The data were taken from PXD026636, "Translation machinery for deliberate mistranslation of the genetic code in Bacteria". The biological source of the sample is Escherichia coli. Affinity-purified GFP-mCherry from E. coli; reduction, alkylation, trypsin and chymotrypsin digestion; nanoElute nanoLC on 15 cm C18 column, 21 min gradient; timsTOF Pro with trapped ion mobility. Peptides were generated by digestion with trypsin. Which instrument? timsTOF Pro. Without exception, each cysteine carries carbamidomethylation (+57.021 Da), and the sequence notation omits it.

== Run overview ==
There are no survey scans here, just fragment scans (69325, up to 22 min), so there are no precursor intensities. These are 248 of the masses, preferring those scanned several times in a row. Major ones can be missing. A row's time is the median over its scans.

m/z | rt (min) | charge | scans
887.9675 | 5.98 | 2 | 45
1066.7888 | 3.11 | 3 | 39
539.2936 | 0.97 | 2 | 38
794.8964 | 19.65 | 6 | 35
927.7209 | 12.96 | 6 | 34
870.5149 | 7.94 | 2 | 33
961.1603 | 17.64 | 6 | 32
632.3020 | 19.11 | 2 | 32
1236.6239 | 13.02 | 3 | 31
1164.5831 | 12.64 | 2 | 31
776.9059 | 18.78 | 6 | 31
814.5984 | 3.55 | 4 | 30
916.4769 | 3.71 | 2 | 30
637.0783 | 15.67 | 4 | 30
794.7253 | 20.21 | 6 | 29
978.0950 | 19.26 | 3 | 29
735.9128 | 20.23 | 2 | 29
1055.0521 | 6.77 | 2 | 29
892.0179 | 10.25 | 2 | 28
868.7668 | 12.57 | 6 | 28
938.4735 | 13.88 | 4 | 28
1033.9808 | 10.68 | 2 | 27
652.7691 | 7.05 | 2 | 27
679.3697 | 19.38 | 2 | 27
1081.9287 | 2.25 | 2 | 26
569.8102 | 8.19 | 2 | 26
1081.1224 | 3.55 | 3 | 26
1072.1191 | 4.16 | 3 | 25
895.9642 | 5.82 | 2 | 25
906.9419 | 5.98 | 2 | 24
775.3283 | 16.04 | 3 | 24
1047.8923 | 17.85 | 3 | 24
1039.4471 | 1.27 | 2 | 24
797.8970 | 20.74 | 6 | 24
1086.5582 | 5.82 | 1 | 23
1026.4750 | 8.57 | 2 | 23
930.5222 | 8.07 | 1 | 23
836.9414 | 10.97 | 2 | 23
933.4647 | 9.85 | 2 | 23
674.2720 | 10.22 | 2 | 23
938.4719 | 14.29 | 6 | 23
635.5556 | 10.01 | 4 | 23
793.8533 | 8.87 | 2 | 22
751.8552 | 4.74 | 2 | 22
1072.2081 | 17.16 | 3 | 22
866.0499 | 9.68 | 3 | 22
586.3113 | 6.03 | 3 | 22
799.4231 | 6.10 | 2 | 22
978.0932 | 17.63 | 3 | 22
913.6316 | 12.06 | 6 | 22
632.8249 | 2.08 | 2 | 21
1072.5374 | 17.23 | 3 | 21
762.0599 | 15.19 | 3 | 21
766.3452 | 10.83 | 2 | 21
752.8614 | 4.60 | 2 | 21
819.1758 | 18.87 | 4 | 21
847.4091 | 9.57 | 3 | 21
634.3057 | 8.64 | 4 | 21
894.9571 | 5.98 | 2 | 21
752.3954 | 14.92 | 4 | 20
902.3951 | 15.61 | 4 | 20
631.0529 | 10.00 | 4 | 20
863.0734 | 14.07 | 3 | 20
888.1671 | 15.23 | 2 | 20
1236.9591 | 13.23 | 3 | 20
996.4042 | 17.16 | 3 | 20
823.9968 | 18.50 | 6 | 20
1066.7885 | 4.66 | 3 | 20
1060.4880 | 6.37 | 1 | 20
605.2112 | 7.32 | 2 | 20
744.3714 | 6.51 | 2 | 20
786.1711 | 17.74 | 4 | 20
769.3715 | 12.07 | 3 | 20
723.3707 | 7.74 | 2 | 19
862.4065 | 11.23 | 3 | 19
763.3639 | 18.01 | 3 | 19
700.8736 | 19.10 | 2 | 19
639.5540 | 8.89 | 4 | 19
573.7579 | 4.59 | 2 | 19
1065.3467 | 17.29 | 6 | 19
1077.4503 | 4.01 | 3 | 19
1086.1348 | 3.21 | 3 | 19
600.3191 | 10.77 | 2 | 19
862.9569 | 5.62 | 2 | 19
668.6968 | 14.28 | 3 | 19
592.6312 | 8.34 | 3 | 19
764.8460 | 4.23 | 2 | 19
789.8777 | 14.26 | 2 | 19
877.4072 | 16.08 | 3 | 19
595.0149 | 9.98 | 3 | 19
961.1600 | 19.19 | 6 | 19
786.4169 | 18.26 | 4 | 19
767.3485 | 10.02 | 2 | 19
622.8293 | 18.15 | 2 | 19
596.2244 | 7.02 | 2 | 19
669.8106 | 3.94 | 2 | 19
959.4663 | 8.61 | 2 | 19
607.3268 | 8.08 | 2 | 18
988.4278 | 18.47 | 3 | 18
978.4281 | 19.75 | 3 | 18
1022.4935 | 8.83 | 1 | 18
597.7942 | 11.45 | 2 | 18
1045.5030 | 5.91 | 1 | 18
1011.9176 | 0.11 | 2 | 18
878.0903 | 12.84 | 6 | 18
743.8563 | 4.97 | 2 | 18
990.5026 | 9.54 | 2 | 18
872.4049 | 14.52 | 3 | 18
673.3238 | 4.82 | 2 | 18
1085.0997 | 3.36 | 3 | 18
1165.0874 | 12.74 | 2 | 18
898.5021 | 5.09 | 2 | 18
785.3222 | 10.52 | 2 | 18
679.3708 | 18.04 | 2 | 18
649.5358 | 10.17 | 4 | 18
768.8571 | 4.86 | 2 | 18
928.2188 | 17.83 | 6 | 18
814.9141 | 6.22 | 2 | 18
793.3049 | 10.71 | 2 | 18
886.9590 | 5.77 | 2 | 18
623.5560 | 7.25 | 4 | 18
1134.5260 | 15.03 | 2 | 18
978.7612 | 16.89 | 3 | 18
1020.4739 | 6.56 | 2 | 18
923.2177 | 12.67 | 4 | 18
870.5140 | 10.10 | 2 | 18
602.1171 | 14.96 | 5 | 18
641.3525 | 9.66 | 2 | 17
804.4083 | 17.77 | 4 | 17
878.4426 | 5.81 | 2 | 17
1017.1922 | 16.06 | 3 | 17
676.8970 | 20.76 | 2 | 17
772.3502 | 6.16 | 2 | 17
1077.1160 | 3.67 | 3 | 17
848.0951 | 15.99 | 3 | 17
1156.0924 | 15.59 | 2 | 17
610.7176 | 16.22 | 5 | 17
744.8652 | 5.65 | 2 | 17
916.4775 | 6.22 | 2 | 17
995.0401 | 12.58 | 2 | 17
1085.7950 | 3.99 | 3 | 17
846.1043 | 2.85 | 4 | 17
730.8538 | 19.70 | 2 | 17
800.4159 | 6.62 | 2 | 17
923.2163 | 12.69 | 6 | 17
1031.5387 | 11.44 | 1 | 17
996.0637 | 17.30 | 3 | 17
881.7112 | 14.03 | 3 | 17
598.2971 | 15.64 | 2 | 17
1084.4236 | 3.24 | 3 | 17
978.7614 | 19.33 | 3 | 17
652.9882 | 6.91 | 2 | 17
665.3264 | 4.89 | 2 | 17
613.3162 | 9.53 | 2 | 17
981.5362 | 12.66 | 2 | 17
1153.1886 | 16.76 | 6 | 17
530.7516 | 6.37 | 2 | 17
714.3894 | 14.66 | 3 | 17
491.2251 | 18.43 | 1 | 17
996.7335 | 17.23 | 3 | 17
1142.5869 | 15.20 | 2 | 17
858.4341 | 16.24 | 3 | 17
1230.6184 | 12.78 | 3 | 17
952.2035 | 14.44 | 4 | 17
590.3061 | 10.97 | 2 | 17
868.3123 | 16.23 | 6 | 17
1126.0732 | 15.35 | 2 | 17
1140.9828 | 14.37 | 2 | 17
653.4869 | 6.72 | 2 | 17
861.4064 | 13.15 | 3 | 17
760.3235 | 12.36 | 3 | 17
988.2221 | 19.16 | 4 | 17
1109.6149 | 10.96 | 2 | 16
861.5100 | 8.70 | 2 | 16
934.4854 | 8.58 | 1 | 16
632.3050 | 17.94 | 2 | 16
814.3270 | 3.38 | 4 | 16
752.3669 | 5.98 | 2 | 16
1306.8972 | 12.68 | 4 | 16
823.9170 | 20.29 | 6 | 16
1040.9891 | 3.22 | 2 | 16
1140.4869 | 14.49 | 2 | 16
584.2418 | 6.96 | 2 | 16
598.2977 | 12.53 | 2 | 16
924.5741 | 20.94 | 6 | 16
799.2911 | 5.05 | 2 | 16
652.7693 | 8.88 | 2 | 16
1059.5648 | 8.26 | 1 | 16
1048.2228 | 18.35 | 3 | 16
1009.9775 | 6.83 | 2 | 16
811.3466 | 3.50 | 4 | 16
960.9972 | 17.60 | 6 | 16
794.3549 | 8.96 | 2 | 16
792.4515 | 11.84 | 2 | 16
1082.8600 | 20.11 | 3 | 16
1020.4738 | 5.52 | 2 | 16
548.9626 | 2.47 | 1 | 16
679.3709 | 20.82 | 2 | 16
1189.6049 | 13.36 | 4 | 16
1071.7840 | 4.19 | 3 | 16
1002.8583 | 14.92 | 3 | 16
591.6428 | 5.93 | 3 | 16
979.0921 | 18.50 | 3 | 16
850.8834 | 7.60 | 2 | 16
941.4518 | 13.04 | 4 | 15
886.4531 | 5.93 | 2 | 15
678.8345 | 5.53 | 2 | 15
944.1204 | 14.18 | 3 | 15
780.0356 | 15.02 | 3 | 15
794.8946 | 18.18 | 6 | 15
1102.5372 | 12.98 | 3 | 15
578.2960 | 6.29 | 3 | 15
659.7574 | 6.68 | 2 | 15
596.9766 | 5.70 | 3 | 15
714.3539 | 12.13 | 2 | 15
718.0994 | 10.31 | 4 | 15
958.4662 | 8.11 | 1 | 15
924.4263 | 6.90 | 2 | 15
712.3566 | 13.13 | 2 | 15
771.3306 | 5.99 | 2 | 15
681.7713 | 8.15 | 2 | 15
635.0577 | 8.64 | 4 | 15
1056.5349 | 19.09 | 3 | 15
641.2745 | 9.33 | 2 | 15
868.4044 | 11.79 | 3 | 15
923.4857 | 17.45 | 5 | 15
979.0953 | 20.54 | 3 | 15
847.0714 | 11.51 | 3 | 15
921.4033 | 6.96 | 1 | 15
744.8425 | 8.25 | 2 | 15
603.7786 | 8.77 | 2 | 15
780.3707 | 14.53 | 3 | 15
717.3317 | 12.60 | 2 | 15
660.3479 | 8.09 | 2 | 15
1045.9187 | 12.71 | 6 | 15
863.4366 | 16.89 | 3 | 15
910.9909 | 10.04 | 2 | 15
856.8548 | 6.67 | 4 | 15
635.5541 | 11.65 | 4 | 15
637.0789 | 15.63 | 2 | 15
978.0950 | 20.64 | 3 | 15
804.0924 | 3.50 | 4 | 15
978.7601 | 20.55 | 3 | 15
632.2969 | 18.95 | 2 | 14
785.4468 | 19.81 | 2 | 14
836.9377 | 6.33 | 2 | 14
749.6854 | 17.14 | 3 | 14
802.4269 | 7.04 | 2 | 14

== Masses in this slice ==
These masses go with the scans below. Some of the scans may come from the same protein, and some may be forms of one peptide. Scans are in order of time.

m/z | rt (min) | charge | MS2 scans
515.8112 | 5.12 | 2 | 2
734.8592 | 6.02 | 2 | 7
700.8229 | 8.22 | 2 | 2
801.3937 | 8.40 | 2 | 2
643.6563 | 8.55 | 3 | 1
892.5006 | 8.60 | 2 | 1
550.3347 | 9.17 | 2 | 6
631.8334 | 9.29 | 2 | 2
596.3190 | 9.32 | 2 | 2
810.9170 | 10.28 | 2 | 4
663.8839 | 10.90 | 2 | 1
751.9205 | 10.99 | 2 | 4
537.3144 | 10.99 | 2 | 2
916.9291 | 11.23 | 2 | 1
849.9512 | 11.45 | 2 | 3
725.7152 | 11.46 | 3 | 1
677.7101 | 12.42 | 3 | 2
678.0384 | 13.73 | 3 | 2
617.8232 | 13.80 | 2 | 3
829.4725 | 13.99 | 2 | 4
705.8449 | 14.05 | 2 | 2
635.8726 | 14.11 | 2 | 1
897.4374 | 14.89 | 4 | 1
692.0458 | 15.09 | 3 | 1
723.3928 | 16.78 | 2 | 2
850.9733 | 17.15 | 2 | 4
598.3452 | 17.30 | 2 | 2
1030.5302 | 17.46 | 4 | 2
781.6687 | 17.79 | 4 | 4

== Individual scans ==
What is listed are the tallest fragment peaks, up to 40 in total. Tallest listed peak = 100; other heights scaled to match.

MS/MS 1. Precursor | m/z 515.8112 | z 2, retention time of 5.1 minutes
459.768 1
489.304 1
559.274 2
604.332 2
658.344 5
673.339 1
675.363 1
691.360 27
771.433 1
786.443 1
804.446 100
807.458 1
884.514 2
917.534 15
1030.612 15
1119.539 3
First choice: IILSDDKVK
P(correct): 0.99
Protein: Succinate--CoA ligase [ADP-forming] subunit beta (sucC, P0A838)
Assigned peaks:
mz,ion
804.45,y7
691.36,y6
917.53,y8
1030.61,p
884.51,b8
604.33,y5
489.30,y4
786.44,y7-18

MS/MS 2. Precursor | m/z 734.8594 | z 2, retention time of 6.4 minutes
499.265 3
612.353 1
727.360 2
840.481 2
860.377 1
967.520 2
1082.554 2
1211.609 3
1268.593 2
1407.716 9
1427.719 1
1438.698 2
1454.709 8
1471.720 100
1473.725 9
First choice: SLADHQSAAANDIR
P(correct): 0.55
Other possibilities: another sequence or form (0.45)
Protein: Alpha-2-macroglobulin homolog (yfaS, Q8XE35), if the peptide is right
Assigned peaks:
mz,ion
499.27,y4-18
1082.55,y10
1268.59,y12

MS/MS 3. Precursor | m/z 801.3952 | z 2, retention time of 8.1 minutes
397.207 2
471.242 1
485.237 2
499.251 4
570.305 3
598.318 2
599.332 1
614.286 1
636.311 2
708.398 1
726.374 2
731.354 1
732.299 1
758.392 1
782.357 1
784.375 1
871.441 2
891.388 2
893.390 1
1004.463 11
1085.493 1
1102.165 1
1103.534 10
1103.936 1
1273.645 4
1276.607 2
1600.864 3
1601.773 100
First choice: AGAEGIVLCTNTMHK
P(correct): 0.90
Protein: L-aspartate/glutamate-specific racemase (ygeA, A0A0H3JGH6)
Assigned peaks:
mz,ion
1601.77,p
1004.46,y8
1103.53,y9
1273.65,y11
499.25,b6
871.44,b9
598.32,b7
891.39,y7
731.35,y6

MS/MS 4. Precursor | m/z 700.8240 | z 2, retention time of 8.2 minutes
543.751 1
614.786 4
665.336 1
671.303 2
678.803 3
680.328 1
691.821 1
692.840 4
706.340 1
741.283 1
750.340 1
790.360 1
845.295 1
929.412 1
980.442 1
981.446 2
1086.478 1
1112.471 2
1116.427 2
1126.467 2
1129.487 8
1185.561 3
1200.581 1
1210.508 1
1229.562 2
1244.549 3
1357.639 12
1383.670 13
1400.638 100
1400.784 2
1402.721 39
First choice: NAFSGLYGSDNQK
P(correct): 0.50
Other possibilities: another sequence or form (0.50)
Protein: Uncharacterized protein (Z2041, A0A9Q6Z901), if the peptide is right
Assigned peaks:
mz,ion
1400.64,p
981.45,y9
1126.47,b11
691.82,p-18^2

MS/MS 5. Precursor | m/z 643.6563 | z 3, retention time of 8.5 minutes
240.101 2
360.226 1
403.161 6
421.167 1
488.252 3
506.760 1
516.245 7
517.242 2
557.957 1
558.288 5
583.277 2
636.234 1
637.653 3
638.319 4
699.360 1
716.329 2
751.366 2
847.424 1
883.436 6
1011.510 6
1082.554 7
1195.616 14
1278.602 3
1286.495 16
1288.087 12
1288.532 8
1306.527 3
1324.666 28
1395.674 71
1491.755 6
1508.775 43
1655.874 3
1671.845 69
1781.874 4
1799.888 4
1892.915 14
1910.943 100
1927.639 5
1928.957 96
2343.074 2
First choice: EQYLAELAQHEQEGKR
P(correct): 0.99
Protein: Uncharacterized protein YeaO (yeaO, P76243)
Assigned peaks:
mz,ion
1395.67,y12
1671.85,y14
1508.78,y13
1324.67,y11
1195.62,y10
516.25,b4-18
1082.55,y9
403.16,b3-18
1491.76,y13-17
883.44,y7
1011.51,y8
1799.89,y15
1781.87,y15-18
637.65,p-18^3
716.33,b6-18
240.10,b2-18
583.28,b10-18^2
847.42,b7
421.17,b3

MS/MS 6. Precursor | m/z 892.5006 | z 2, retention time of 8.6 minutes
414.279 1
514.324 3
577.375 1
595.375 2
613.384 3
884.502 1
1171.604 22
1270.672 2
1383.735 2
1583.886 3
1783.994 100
First choice: VTTVLVPSQLQDKNNK
P(correct): 0.90
Protein: Lipopolysaccharide export system protein LptA (lptA, P0ADV3)
Assigned peaks:
mz,ion
1783.99,p
1171.60,y10
514.32,b5
613.38,b6
1583.89,y14
1270.67,y11
1383.74,y12
595.38,b6-18

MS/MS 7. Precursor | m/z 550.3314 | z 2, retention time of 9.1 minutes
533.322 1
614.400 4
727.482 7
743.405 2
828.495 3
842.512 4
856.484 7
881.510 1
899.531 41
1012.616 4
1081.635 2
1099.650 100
First choice: SLGDITRLPK
P(correct): 0.99
Protein: Aconitate hydratase A (acnA, P25516)
Assigned peaks:
mz,ion
1099.65,p
899.53,y8
856.48,b8
727.48,y6
1012.62,y9
614.40,y5
842.51,y7
828.50,a8
743.41,b7

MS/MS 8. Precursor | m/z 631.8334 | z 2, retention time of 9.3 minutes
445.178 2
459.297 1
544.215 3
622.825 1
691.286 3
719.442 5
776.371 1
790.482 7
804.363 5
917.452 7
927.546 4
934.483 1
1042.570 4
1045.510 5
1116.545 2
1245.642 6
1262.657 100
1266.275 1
First choice: GYDHAFLLQAK
P(correct): 0.99
Protein: Aldose 1-epimerase (galM, P0A9C3)
Assigned peaks:
mz,ion
1262.66,p
790.48,y7
917.45,b8
804.36,b7
1045.51,b9
719.44,y6
1042.57,y9
927.55,y8
691.29,b6
544.22,b5
1116.55,b10
622.83,p-18^2
776.37,a7
459.30,y4

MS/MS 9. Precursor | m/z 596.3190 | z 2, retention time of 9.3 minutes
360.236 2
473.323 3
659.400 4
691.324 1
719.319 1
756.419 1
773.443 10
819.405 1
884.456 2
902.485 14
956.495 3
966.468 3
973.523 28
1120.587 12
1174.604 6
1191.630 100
First choice: AFAENWLGKR
P(correct): 0.99
Protein: Succinate--CoA ligase [ADP-forming] subunit beta (sucC, P0A838)
Assigned peaks:
mz,ion
1191.63,p
973.52,y8
902.49,y7
1120.59,y9
773.44,y6
659.40,y5
956.50,y8-17
473.32,y4
360.24,y3
719.32,b6
756.42,y6-17
691.32,a6

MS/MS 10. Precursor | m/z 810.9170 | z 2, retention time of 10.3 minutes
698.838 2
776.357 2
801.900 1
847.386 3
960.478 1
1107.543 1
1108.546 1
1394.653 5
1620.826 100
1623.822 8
First choice: IIASEFLADDDQRK
P(correct): 0.90
Protein: Aldose 1-epimerase (galM, P0A9C3)
Assigned peaks:
mz,ion
1620.83,p
1394.65,y12
847.39,y7
776.36,y6
960.48,y8
1108.55,y9 M+1
801.90,p-18^2
1107.54,y9

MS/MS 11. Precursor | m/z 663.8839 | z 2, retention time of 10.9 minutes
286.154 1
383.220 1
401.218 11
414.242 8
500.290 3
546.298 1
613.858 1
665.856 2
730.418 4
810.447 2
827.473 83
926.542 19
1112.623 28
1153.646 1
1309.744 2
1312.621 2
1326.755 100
First choice: TLWVPALKQDR
P(correct): 0.99
Protein: 6-phosphogluconolactonase (pgl, Q8X926)
Assigned peaks:
mz,ion
1326.76,p
827.47,y7
1112.62,y9
926.54,y8
401.22,b3
414.24,y7^2
730.42,y6
500.29,b4
810.45,y7-17
546.30,y4
286.15,internal WV

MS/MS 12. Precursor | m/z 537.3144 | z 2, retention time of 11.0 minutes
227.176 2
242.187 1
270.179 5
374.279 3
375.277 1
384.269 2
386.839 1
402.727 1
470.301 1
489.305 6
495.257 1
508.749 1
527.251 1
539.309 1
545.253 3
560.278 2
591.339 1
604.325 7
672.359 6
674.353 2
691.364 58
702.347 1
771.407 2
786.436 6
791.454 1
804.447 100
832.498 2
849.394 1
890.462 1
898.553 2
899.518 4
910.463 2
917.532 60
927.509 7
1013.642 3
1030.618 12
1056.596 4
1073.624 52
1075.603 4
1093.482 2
Against scan 1, this peptide measures about 43.01 Da heavier. The peaks in common include scan 1's y4, y5, y6, y7 and y8. Moved by the same mass: scan 1's b8 to 927.51.
First choice: [Carbamyl]-IILSDDKVK
P(correct): 0.80
Other possibilities: another sequence or form (0.20)
Protein: Succinate--CoA ligase [ADP-forming] subunit beta (sucC, P0A838), if the peptide is right
Assigned peaks:
mz,ion
804.45,y7
917.53,y8
691.36,y6
1073.62,p
927.51,b8
604.33,y5
489.31,y4
786.44,y7-18
270.18,b2
899.52,y8-18
374.28,y3
227.18,internal IL
402.73,y7^2
242.19,a2
470.30,b4

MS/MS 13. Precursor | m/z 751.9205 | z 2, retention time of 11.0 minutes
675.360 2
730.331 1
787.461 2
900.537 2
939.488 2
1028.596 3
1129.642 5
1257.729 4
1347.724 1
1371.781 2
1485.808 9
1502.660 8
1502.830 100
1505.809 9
First choice: MNKTQLIDVIAEK
P(correct): 0.90
Protein: DNA-binding protein HU-alpha (hupA, P0ACF2)
Assigned peaks:
mz,ion
1502.83,p
1129.64,y10
1257.73,y11
1028.60,y9
900.54,y8
1371.78,y12
787.46,y7

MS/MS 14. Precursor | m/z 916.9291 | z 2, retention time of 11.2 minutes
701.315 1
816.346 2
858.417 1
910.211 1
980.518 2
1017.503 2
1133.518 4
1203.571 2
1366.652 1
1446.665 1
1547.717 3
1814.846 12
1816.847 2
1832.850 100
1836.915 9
First choice: EGVTGWADTTMLHSEAK
P(correct): 0.90
Protein: Bifunctional polyhydroxybutyrate synthase / ABC transporter periplasmic binding protein (ydcS, P76108)
Assigned peaks:
mz,ion
1832.85,p
1547.72,y14
1203.57,y11
1017.50,y9
816.35,b8
1446.67,y13
701.32,b7

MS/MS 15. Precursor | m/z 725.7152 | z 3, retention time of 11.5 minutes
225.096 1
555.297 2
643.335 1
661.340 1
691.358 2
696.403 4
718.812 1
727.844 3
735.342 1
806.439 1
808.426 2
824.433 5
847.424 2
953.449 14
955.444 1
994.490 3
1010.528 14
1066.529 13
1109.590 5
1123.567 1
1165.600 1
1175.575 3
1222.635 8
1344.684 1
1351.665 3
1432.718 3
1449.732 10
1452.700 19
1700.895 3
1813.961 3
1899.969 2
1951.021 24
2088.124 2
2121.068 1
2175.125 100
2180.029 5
First choice: SHHISVYEIVGEQGLLHEK
P(correct): 0.99
Protein: 6-phosphogluconolactonase (pgl, Q8X926)
Assigned peaks:
mz,ion
2175.13,p
1951.02,y17
953.45,b8
1010.53,y9
1066.53,b9
1222.64,b11
1109.59,y10
696.40,y6
1351.67,b12
1700.90,y15
1813.96,y16
555.30,y10^2
1899.97,b17
661.34,b6
225.10,b2
1165.60,b10
806.44,y7-18
643.34,b6-18

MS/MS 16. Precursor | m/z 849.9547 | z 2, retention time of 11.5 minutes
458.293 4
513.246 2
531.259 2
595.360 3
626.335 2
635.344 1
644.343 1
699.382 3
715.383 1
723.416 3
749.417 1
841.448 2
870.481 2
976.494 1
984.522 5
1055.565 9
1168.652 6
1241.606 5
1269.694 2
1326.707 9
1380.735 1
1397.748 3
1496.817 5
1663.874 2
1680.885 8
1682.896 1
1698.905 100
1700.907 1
First choice: AMVAGTLANFQHPTLK
P(correct): 0.99
Protein: Iron-sulfur cluster carrier protein (mrp, P0AF08)
Assigned peaks:
mz,ion
1698.91,p
1055.57,y9
1326.71,y12
1168.65,y10
984.52,y8
1496.82,y14
1241.61,b12
458.29,y4
595.36,y5
699.38,y13^2
723.42,y6
1397.75,y13
870.48,y7
1269.69,y11
513.25,b6-18
626.34,b7-18
841.45,p-17^2
531.26,b6
635.34,y11^2
644.34,b7
715.38,b8
1380.74,y13-17
976.49,b10

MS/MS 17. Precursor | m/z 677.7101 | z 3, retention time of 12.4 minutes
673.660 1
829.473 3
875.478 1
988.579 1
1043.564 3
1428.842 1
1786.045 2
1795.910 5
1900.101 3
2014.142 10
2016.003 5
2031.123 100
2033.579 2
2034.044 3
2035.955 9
Relative to scan 13, this peptide measures about 528.28 Da heavier. Moved by the same mass: scan 13's y8 to 1428.84 (y13 here), y11 to 1786.05 (y16 here), y12 to 1900.10 (y17 here).
First choice: MNKTQLIDVIAEKAELSK
P(correct): 0.90
Protein: DNA-binding protein HU-alpha (hupA, P0ACF2)
Assigned peaks:
mz,ion
2031.12,p
1043.56,b9
829.47,b7
1900.10,y17
1786.05,y16
875.48,y8
988.58,y9
1428.84,y13

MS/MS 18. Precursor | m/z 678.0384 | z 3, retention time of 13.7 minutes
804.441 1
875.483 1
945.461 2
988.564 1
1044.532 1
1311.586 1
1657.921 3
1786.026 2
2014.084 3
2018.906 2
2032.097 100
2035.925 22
Compared with scan 17, the neutral mass is about 0.98 Da heavier. The peaks in common include that scan's y8, y9 and y16. Moved by the same mass: scan 17's b9 to 1044.53.
First choice: MN[Deamidated]KTQLIDVIAEKAELSK
P(correct): 0.85
Other possibilities: another sequence or form (0.15)
Protein: DNA-binding protein HU-alpha (hupA, P0ACF2)
Assigned peaks:
mz,ion
2032.10,p
1657.92,y15
945.46,b8
1786.03,y16
875.48,y8
1044.53,b9
804.44,y7
988.56,y9

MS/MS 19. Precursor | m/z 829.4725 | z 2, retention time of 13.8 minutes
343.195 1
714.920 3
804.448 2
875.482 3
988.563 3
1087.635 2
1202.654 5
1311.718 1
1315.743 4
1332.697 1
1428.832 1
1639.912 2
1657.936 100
Relative to scan 17, the neutral mass is about 373.18 Da lighter. The peaks in common include scan 17's y8, y9 and y13.
First choice: TQLIDVIAEKAELSK
P(correct): 0.99
Protein: DNA-binding protein HU-alpha (hupA, P0ACF2)
Assigned peaks:
mz,ion
1657.94,p
1202.65,y11
1315.74,y12
988.56,y9
875.48,y8
714.92,y13^2
1087.64,y10
804.45,y7
1428.83,y13
1311.72,b12
343.20,b3

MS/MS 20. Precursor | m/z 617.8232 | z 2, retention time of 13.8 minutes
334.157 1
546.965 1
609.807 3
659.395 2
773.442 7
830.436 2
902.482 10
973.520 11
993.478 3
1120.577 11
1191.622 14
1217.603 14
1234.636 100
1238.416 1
Relative to scan 9, this peptide measures about 43.01 Da heavier. Shared peaks include that scan's y5, y6, y7, y8 and y9.
First choice: [Carbamyl]-AFAENWLGKR
P(correct): 0.85
Other possibilities: another sequence or form (0.15)
Protein: Succinate--CoA ligase [ADP-forming] subunit beta (sucC, P0A838)
Assigned peaks:
mz,ion
1234.64,p
1120.58,y9
973.52,y8
902.48,y7
773.44,y6
659.40,y5

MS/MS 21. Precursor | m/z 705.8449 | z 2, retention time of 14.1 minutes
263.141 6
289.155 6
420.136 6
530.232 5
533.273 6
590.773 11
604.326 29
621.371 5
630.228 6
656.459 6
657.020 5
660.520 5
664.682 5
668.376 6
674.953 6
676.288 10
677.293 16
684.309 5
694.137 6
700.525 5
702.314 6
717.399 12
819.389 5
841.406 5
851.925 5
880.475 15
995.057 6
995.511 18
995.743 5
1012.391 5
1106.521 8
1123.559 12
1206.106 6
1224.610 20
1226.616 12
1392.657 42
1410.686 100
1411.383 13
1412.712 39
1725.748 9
First choice: WTQDYIAIMGGR
P(correct): 0.99
Protein: Bifunctional polyhydroxybutyrate synthase / ABC transporter periplasmic binding protein (ydcS, P76108)
Assigned peaks:
mz,ion
1410.69,p
604.33,y6
1224.61,y11
995.51,y9
880.48,y8
1123.56,y10

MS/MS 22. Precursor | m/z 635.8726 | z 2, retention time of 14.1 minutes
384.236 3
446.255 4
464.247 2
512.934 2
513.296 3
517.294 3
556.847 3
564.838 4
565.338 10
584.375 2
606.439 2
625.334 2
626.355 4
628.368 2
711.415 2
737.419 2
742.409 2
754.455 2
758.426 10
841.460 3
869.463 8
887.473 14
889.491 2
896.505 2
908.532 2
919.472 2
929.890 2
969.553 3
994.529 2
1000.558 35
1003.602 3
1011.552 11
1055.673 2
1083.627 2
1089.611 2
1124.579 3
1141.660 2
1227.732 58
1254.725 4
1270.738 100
First choice: NIITAAGIEQIK
P(correct): 0.90
Protein: Putative frv operon regulatory protein (frvR, P32152)
Assigned peaks:
mz,ion
1011.55,b10
758.43,y7
513.30,b5
517.29,y4
994.53,b10-17
754.46,b8
737.42,b8-17

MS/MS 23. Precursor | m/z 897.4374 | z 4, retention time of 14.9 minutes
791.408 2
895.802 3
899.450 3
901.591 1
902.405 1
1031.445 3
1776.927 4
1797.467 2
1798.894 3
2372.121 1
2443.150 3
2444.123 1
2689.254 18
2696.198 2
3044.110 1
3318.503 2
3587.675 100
First choice: MHQFDKVEMVQIVRPEDSMAALEEMTGHAEK
P(correct): 0.60
Other possibilities: another sequence or form (0.40)
Protein: Serine--tRNA ligase (serS, P0A8L3), if the peptide is right
Assigned peaks:
mz,ion
2443.15,b21
1031.45,y9
2372.12,b20
902.41,y8

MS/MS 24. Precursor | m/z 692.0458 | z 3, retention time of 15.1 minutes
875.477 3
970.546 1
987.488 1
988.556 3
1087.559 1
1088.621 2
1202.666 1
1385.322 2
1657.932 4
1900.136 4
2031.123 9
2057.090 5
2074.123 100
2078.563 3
First choice: [Carbamyl]-MNKTQLIDVIAEKAELSK
P(correct): 0.35
Other possibilities: another sequence or form (0.65)
Protein: DNA-binding protein HU-alpha (hupA, P0ACF2), if the peptide is right
Assigned peaks:
mz,ion
2074.12,p
1657.93,y15
875.48,y8
988.56,y9
970.55,y9-18
1202.67,y11
987.49,b8

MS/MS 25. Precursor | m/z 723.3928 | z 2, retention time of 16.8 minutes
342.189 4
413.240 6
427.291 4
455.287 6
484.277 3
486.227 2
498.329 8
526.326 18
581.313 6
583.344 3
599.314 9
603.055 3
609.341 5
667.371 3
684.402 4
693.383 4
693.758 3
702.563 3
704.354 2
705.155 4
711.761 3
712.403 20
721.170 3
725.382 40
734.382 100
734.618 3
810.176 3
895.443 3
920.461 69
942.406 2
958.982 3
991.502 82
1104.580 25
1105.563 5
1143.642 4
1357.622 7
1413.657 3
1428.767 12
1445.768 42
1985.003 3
First choice: LDIIAWPGYIER
P(correct): 0.90
Protein: Bifunctional polyhydroxybutyrate synthase / ABC transporter periplasmic binding protein (ydcS, P76108)
Assigned peaks:
mz,ion
734.38,y6
991.50,y8
920.46,y7
1104.58,y9
712.40,b6
526.33,b5
498.33,a5
455.29,b4
413.24,internal DIIA
609.34,y10^2
427.29,a4

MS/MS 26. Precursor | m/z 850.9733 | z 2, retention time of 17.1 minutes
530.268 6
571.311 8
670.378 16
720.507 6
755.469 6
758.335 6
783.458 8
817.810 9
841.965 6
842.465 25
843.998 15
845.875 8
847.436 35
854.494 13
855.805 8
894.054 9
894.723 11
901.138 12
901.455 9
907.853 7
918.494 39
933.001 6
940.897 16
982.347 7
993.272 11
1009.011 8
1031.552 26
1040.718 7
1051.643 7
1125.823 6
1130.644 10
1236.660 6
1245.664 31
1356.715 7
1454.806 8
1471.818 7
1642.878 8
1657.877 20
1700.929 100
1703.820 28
First choice: TQLIDVIAEK[Carbamyl]AELSK
P(correct): 0.30
Other possibilities: TQLIDVIAEKAELSK[Carbamyl] (0.10); another sequence or form (0.60)
Protein: DNA-binding protein HU-alpha (hupA, P0ACF2), if the peptide is right
Assigned peaks (top candidate):
mz,ion
1700.93,p
918.49,y8
847.44,y7
1245.66,y11
842.47,p-17^2
670.38,b6
854.49,b8
1130.64,y10
901.46,y8-17
783.46,b7
571.31,b5
1454.81,y13-17
1471.82,y13
841.97,p-18^2

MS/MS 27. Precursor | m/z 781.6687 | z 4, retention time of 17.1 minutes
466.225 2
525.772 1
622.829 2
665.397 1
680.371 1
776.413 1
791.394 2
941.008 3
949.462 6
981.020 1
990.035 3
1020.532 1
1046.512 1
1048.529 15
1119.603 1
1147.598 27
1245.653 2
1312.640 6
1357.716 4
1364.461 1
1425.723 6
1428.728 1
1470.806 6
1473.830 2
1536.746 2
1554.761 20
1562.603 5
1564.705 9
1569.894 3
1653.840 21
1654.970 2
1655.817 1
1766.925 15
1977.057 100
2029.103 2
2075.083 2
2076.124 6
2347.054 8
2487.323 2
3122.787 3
First choice: unidentified

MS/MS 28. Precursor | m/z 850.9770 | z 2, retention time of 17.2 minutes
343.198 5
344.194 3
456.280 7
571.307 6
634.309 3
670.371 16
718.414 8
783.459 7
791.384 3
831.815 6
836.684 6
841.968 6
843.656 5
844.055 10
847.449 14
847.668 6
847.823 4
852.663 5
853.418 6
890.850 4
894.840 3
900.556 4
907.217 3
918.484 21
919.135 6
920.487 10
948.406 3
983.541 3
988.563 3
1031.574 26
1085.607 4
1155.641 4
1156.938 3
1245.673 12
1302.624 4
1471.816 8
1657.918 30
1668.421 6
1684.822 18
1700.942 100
Relative to scan 19, this peptide measures about 43.01 Da heavier. The peaks in common include that scan's b3. Moved by the same mass: scan 19's y7 to 847.45, y8 to 918.48, y9 to 1031.57, y11 to 1245.67, y13 to 1471.82.
First choice: TQLIDVIAEK[Carbamyl]AELSK
P(correct): 0.85
Other possibilities: another sequence or form (0.15)
Protein: DNA-binding protein HU-alpha (hupA, P0ACF2)
Assigned peaks:
mz,ion
1700.94,p
1031.57,y9
918.48,y8
670.37,b6
847.45,y7
1245.67,y11
1471.82,y13
718.41,y6
783.46,b7
456.28,b4
571.31,b5
841.97,p-18^2
343.20,b3
983.54,b9

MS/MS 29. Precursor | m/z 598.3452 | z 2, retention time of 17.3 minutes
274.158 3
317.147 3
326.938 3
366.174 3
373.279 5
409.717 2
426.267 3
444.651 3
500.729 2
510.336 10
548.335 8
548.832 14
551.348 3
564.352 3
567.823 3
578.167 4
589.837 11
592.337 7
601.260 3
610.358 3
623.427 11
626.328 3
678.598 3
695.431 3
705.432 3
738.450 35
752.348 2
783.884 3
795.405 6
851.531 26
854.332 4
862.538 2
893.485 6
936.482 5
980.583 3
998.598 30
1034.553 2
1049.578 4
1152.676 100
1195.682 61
First choice: [Carbamyl]-GPFIDLHLLK
P(correct): 0.80
Other possibilities: another sequence or form (0.20)
Protein: Small ribosomal subunit protein uS19 (rpsS, P0A7U5), if the peptide is right
Assigned peaks:
mz,ion
1195.68,p
738.45,y6
998.60,y8
851.53,y7
623.43,y5
589.84,p-17^2
510.34,y4
548.34,y9^2
373.28,y3
936.48,b8
1049.58,b9
980.58,y8-18
426.27,y7^2
366.17,internal DLH

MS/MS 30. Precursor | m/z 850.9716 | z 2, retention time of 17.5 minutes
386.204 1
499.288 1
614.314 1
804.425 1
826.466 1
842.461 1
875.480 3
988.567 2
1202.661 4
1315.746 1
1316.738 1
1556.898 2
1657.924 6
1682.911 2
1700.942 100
First choice: [Carbamyl]-TQLIDVIAEKAELSK
P(correct): 0.40
Other possibilities: another sequence or form (0.60)
Protein: DNA-binding protein HU-alpha (hupA, P0ACF2), if the peptide is right
Assigned peaks:
mz,ion
1700.94,p
1202.66,y11
875.48,y8
988.57,y9
1556.90,y14
842.46,p-17^2
1316.74,y12 M+1
386.20,b3
499.29,b4
1315.75,y12
614.31,b5
826.47,b7

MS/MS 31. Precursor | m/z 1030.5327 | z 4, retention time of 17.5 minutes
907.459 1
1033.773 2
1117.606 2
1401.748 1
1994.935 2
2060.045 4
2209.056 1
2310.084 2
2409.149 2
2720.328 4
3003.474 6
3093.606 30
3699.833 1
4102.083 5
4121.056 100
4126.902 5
First choice: QSDVVVAVVGEAQGMAHEASSRTDITIPQS[Formyl]QRDLIAALK
P(correct): 0.05
Other possibilities: QS[Formyl]DVVVAVVGEAQGMAHEASSRTDITIPQSQRDLIAALK (0.05); QSDVVVAVVGEAQGMAHEAS[Formyl]SRTDITIPQSQRDLIAALK (0.05); QSDVVVAVVGEAQGMAHEASS[Formyl]RTDITIPQSQRDLIAALK (0.05); another sequence or form (0.80)
Protein: Periplasmic beta-glucosidase (bglX, P33363), if the peptide is right
Assigned peaks (top candidate):
mz,ion
2310.08,b23
3699.83,b35-18
2209.06,b22

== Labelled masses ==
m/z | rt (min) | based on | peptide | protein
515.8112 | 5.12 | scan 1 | IILSDDKVK | sucC
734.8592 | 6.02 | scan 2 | SLADHQSAAANDIR (uncertain) | yfaS, if the peptide is right
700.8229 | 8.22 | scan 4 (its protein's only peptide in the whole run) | NAFSGLYGSDNQK (only a guess) | Uncharacterized protein (A0A9Q6Z901), if the peptide is right (rests on one peptide)
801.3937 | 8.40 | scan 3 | AGAEGIVLCTNTMHK | ygeA
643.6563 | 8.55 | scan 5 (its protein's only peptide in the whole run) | EQYLAELAQHEQEGKR | yeaO (rests on one peptide)
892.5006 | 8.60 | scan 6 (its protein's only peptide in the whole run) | VTTVLVPSQLQDKNNK | lptA (rests on one peptide)
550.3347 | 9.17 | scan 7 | SLGDITRLPK | acnA
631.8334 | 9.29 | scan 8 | GYDHAFLLQAK | galM
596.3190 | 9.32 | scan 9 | AFAENWLGKR | sucC
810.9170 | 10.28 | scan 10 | IIASEFLADDDQRK | galM
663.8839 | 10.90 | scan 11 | TLWVPALKQDR | pgl
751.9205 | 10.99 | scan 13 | MNKTQLIDVIAEK | hupA
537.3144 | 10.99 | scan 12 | [Carbamyl]-IILSDDKVK (uncertain) | sucC, if the peptide is right
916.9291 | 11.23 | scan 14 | EGVTGWADTTMLHSEAK | ydcS
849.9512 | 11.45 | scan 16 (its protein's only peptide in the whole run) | AMVAGTLANFQHPTLK | mrp (rests on one peptide)
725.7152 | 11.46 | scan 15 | SHHISVYEIVGEQGLLHEK | pgl
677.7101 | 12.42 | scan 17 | MNKTQLIDVIAEKAELSK | hupA
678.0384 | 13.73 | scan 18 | MN[Deamidated]KTQLIDVIAEKAELSK | hupA
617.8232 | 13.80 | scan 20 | [Carbamyl]-AFAENWLGKR | sucC
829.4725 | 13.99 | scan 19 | TQLIDVIAEKAELSK | hupA
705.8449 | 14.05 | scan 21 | WTQDYIAIMGGR | ydcS
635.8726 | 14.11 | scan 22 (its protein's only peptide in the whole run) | NIITAAGIEQIK | frvR (rests on one peptide)
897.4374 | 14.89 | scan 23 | MHQFDKVEMVQIVRPEDSMAALEEMTGHAEK (uncertain) | serS, if the peptide is right
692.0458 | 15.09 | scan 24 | [Carbamyl]-MNKTQLIDVIAEKAELSK (only a guess) | hupA, if the peptide is right
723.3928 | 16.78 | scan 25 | LDIIAWPGYIER | ydcS
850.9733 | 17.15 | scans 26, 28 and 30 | TQLIDVIAEK[Carbamyl]AELSK | hupA
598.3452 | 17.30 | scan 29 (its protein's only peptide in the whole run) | [Carbamyl]-GPFIDLHLLK (uncertain) | rpsS, if the peptide is right (rests on one peptide)
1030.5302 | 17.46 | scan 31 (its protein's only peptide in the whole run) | QSDVVVAVVGEAQGMAHEASSRTDITIPQS[Formyl]QRDLIAALK (only a guess) | bglX, if the peptide is right (rests on one peptide)
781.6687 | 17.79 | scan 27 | unassigned | -

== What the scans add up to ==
- Scans 1, 9 and 20: 2 peptides of Succinate--CoA ligase [ADP-forming] subunit beta (sucC, P0A838). These scans cover residues 71-80 and 304-312 of its 388 residues. Scan 12 may belong here too.
- Scans 8 and 10: 2 peptides of Aldose 1-epimerase (galM, P0A9C3). These scans cover residues 227-240 and 243-253 of its 346 residues.
- Scans 11 and 15: 2 peptides of 6-phosphogluconolactonase (pgl, Q8X926). These scans cover residues 140-150 and 296-314 of its 331 residues.
- Scans 13, 17, 18, 19 and 28: 3 peptides of DNA-binding protein HU-alpha (hupA, P0ACF2). These scans cover residues 1-18 of its 90 residues. Scans 24, 26 and 30 may belong here too.
- Scans 14, 21 and 25: 3 peptides of Bifunctional polyhydroxybutyrate synthase / ABC transporter periplasmic binding protein (ydcS, P76108). These scans cover residues 36-47, 278-294 and 370-381 of its 381 residues.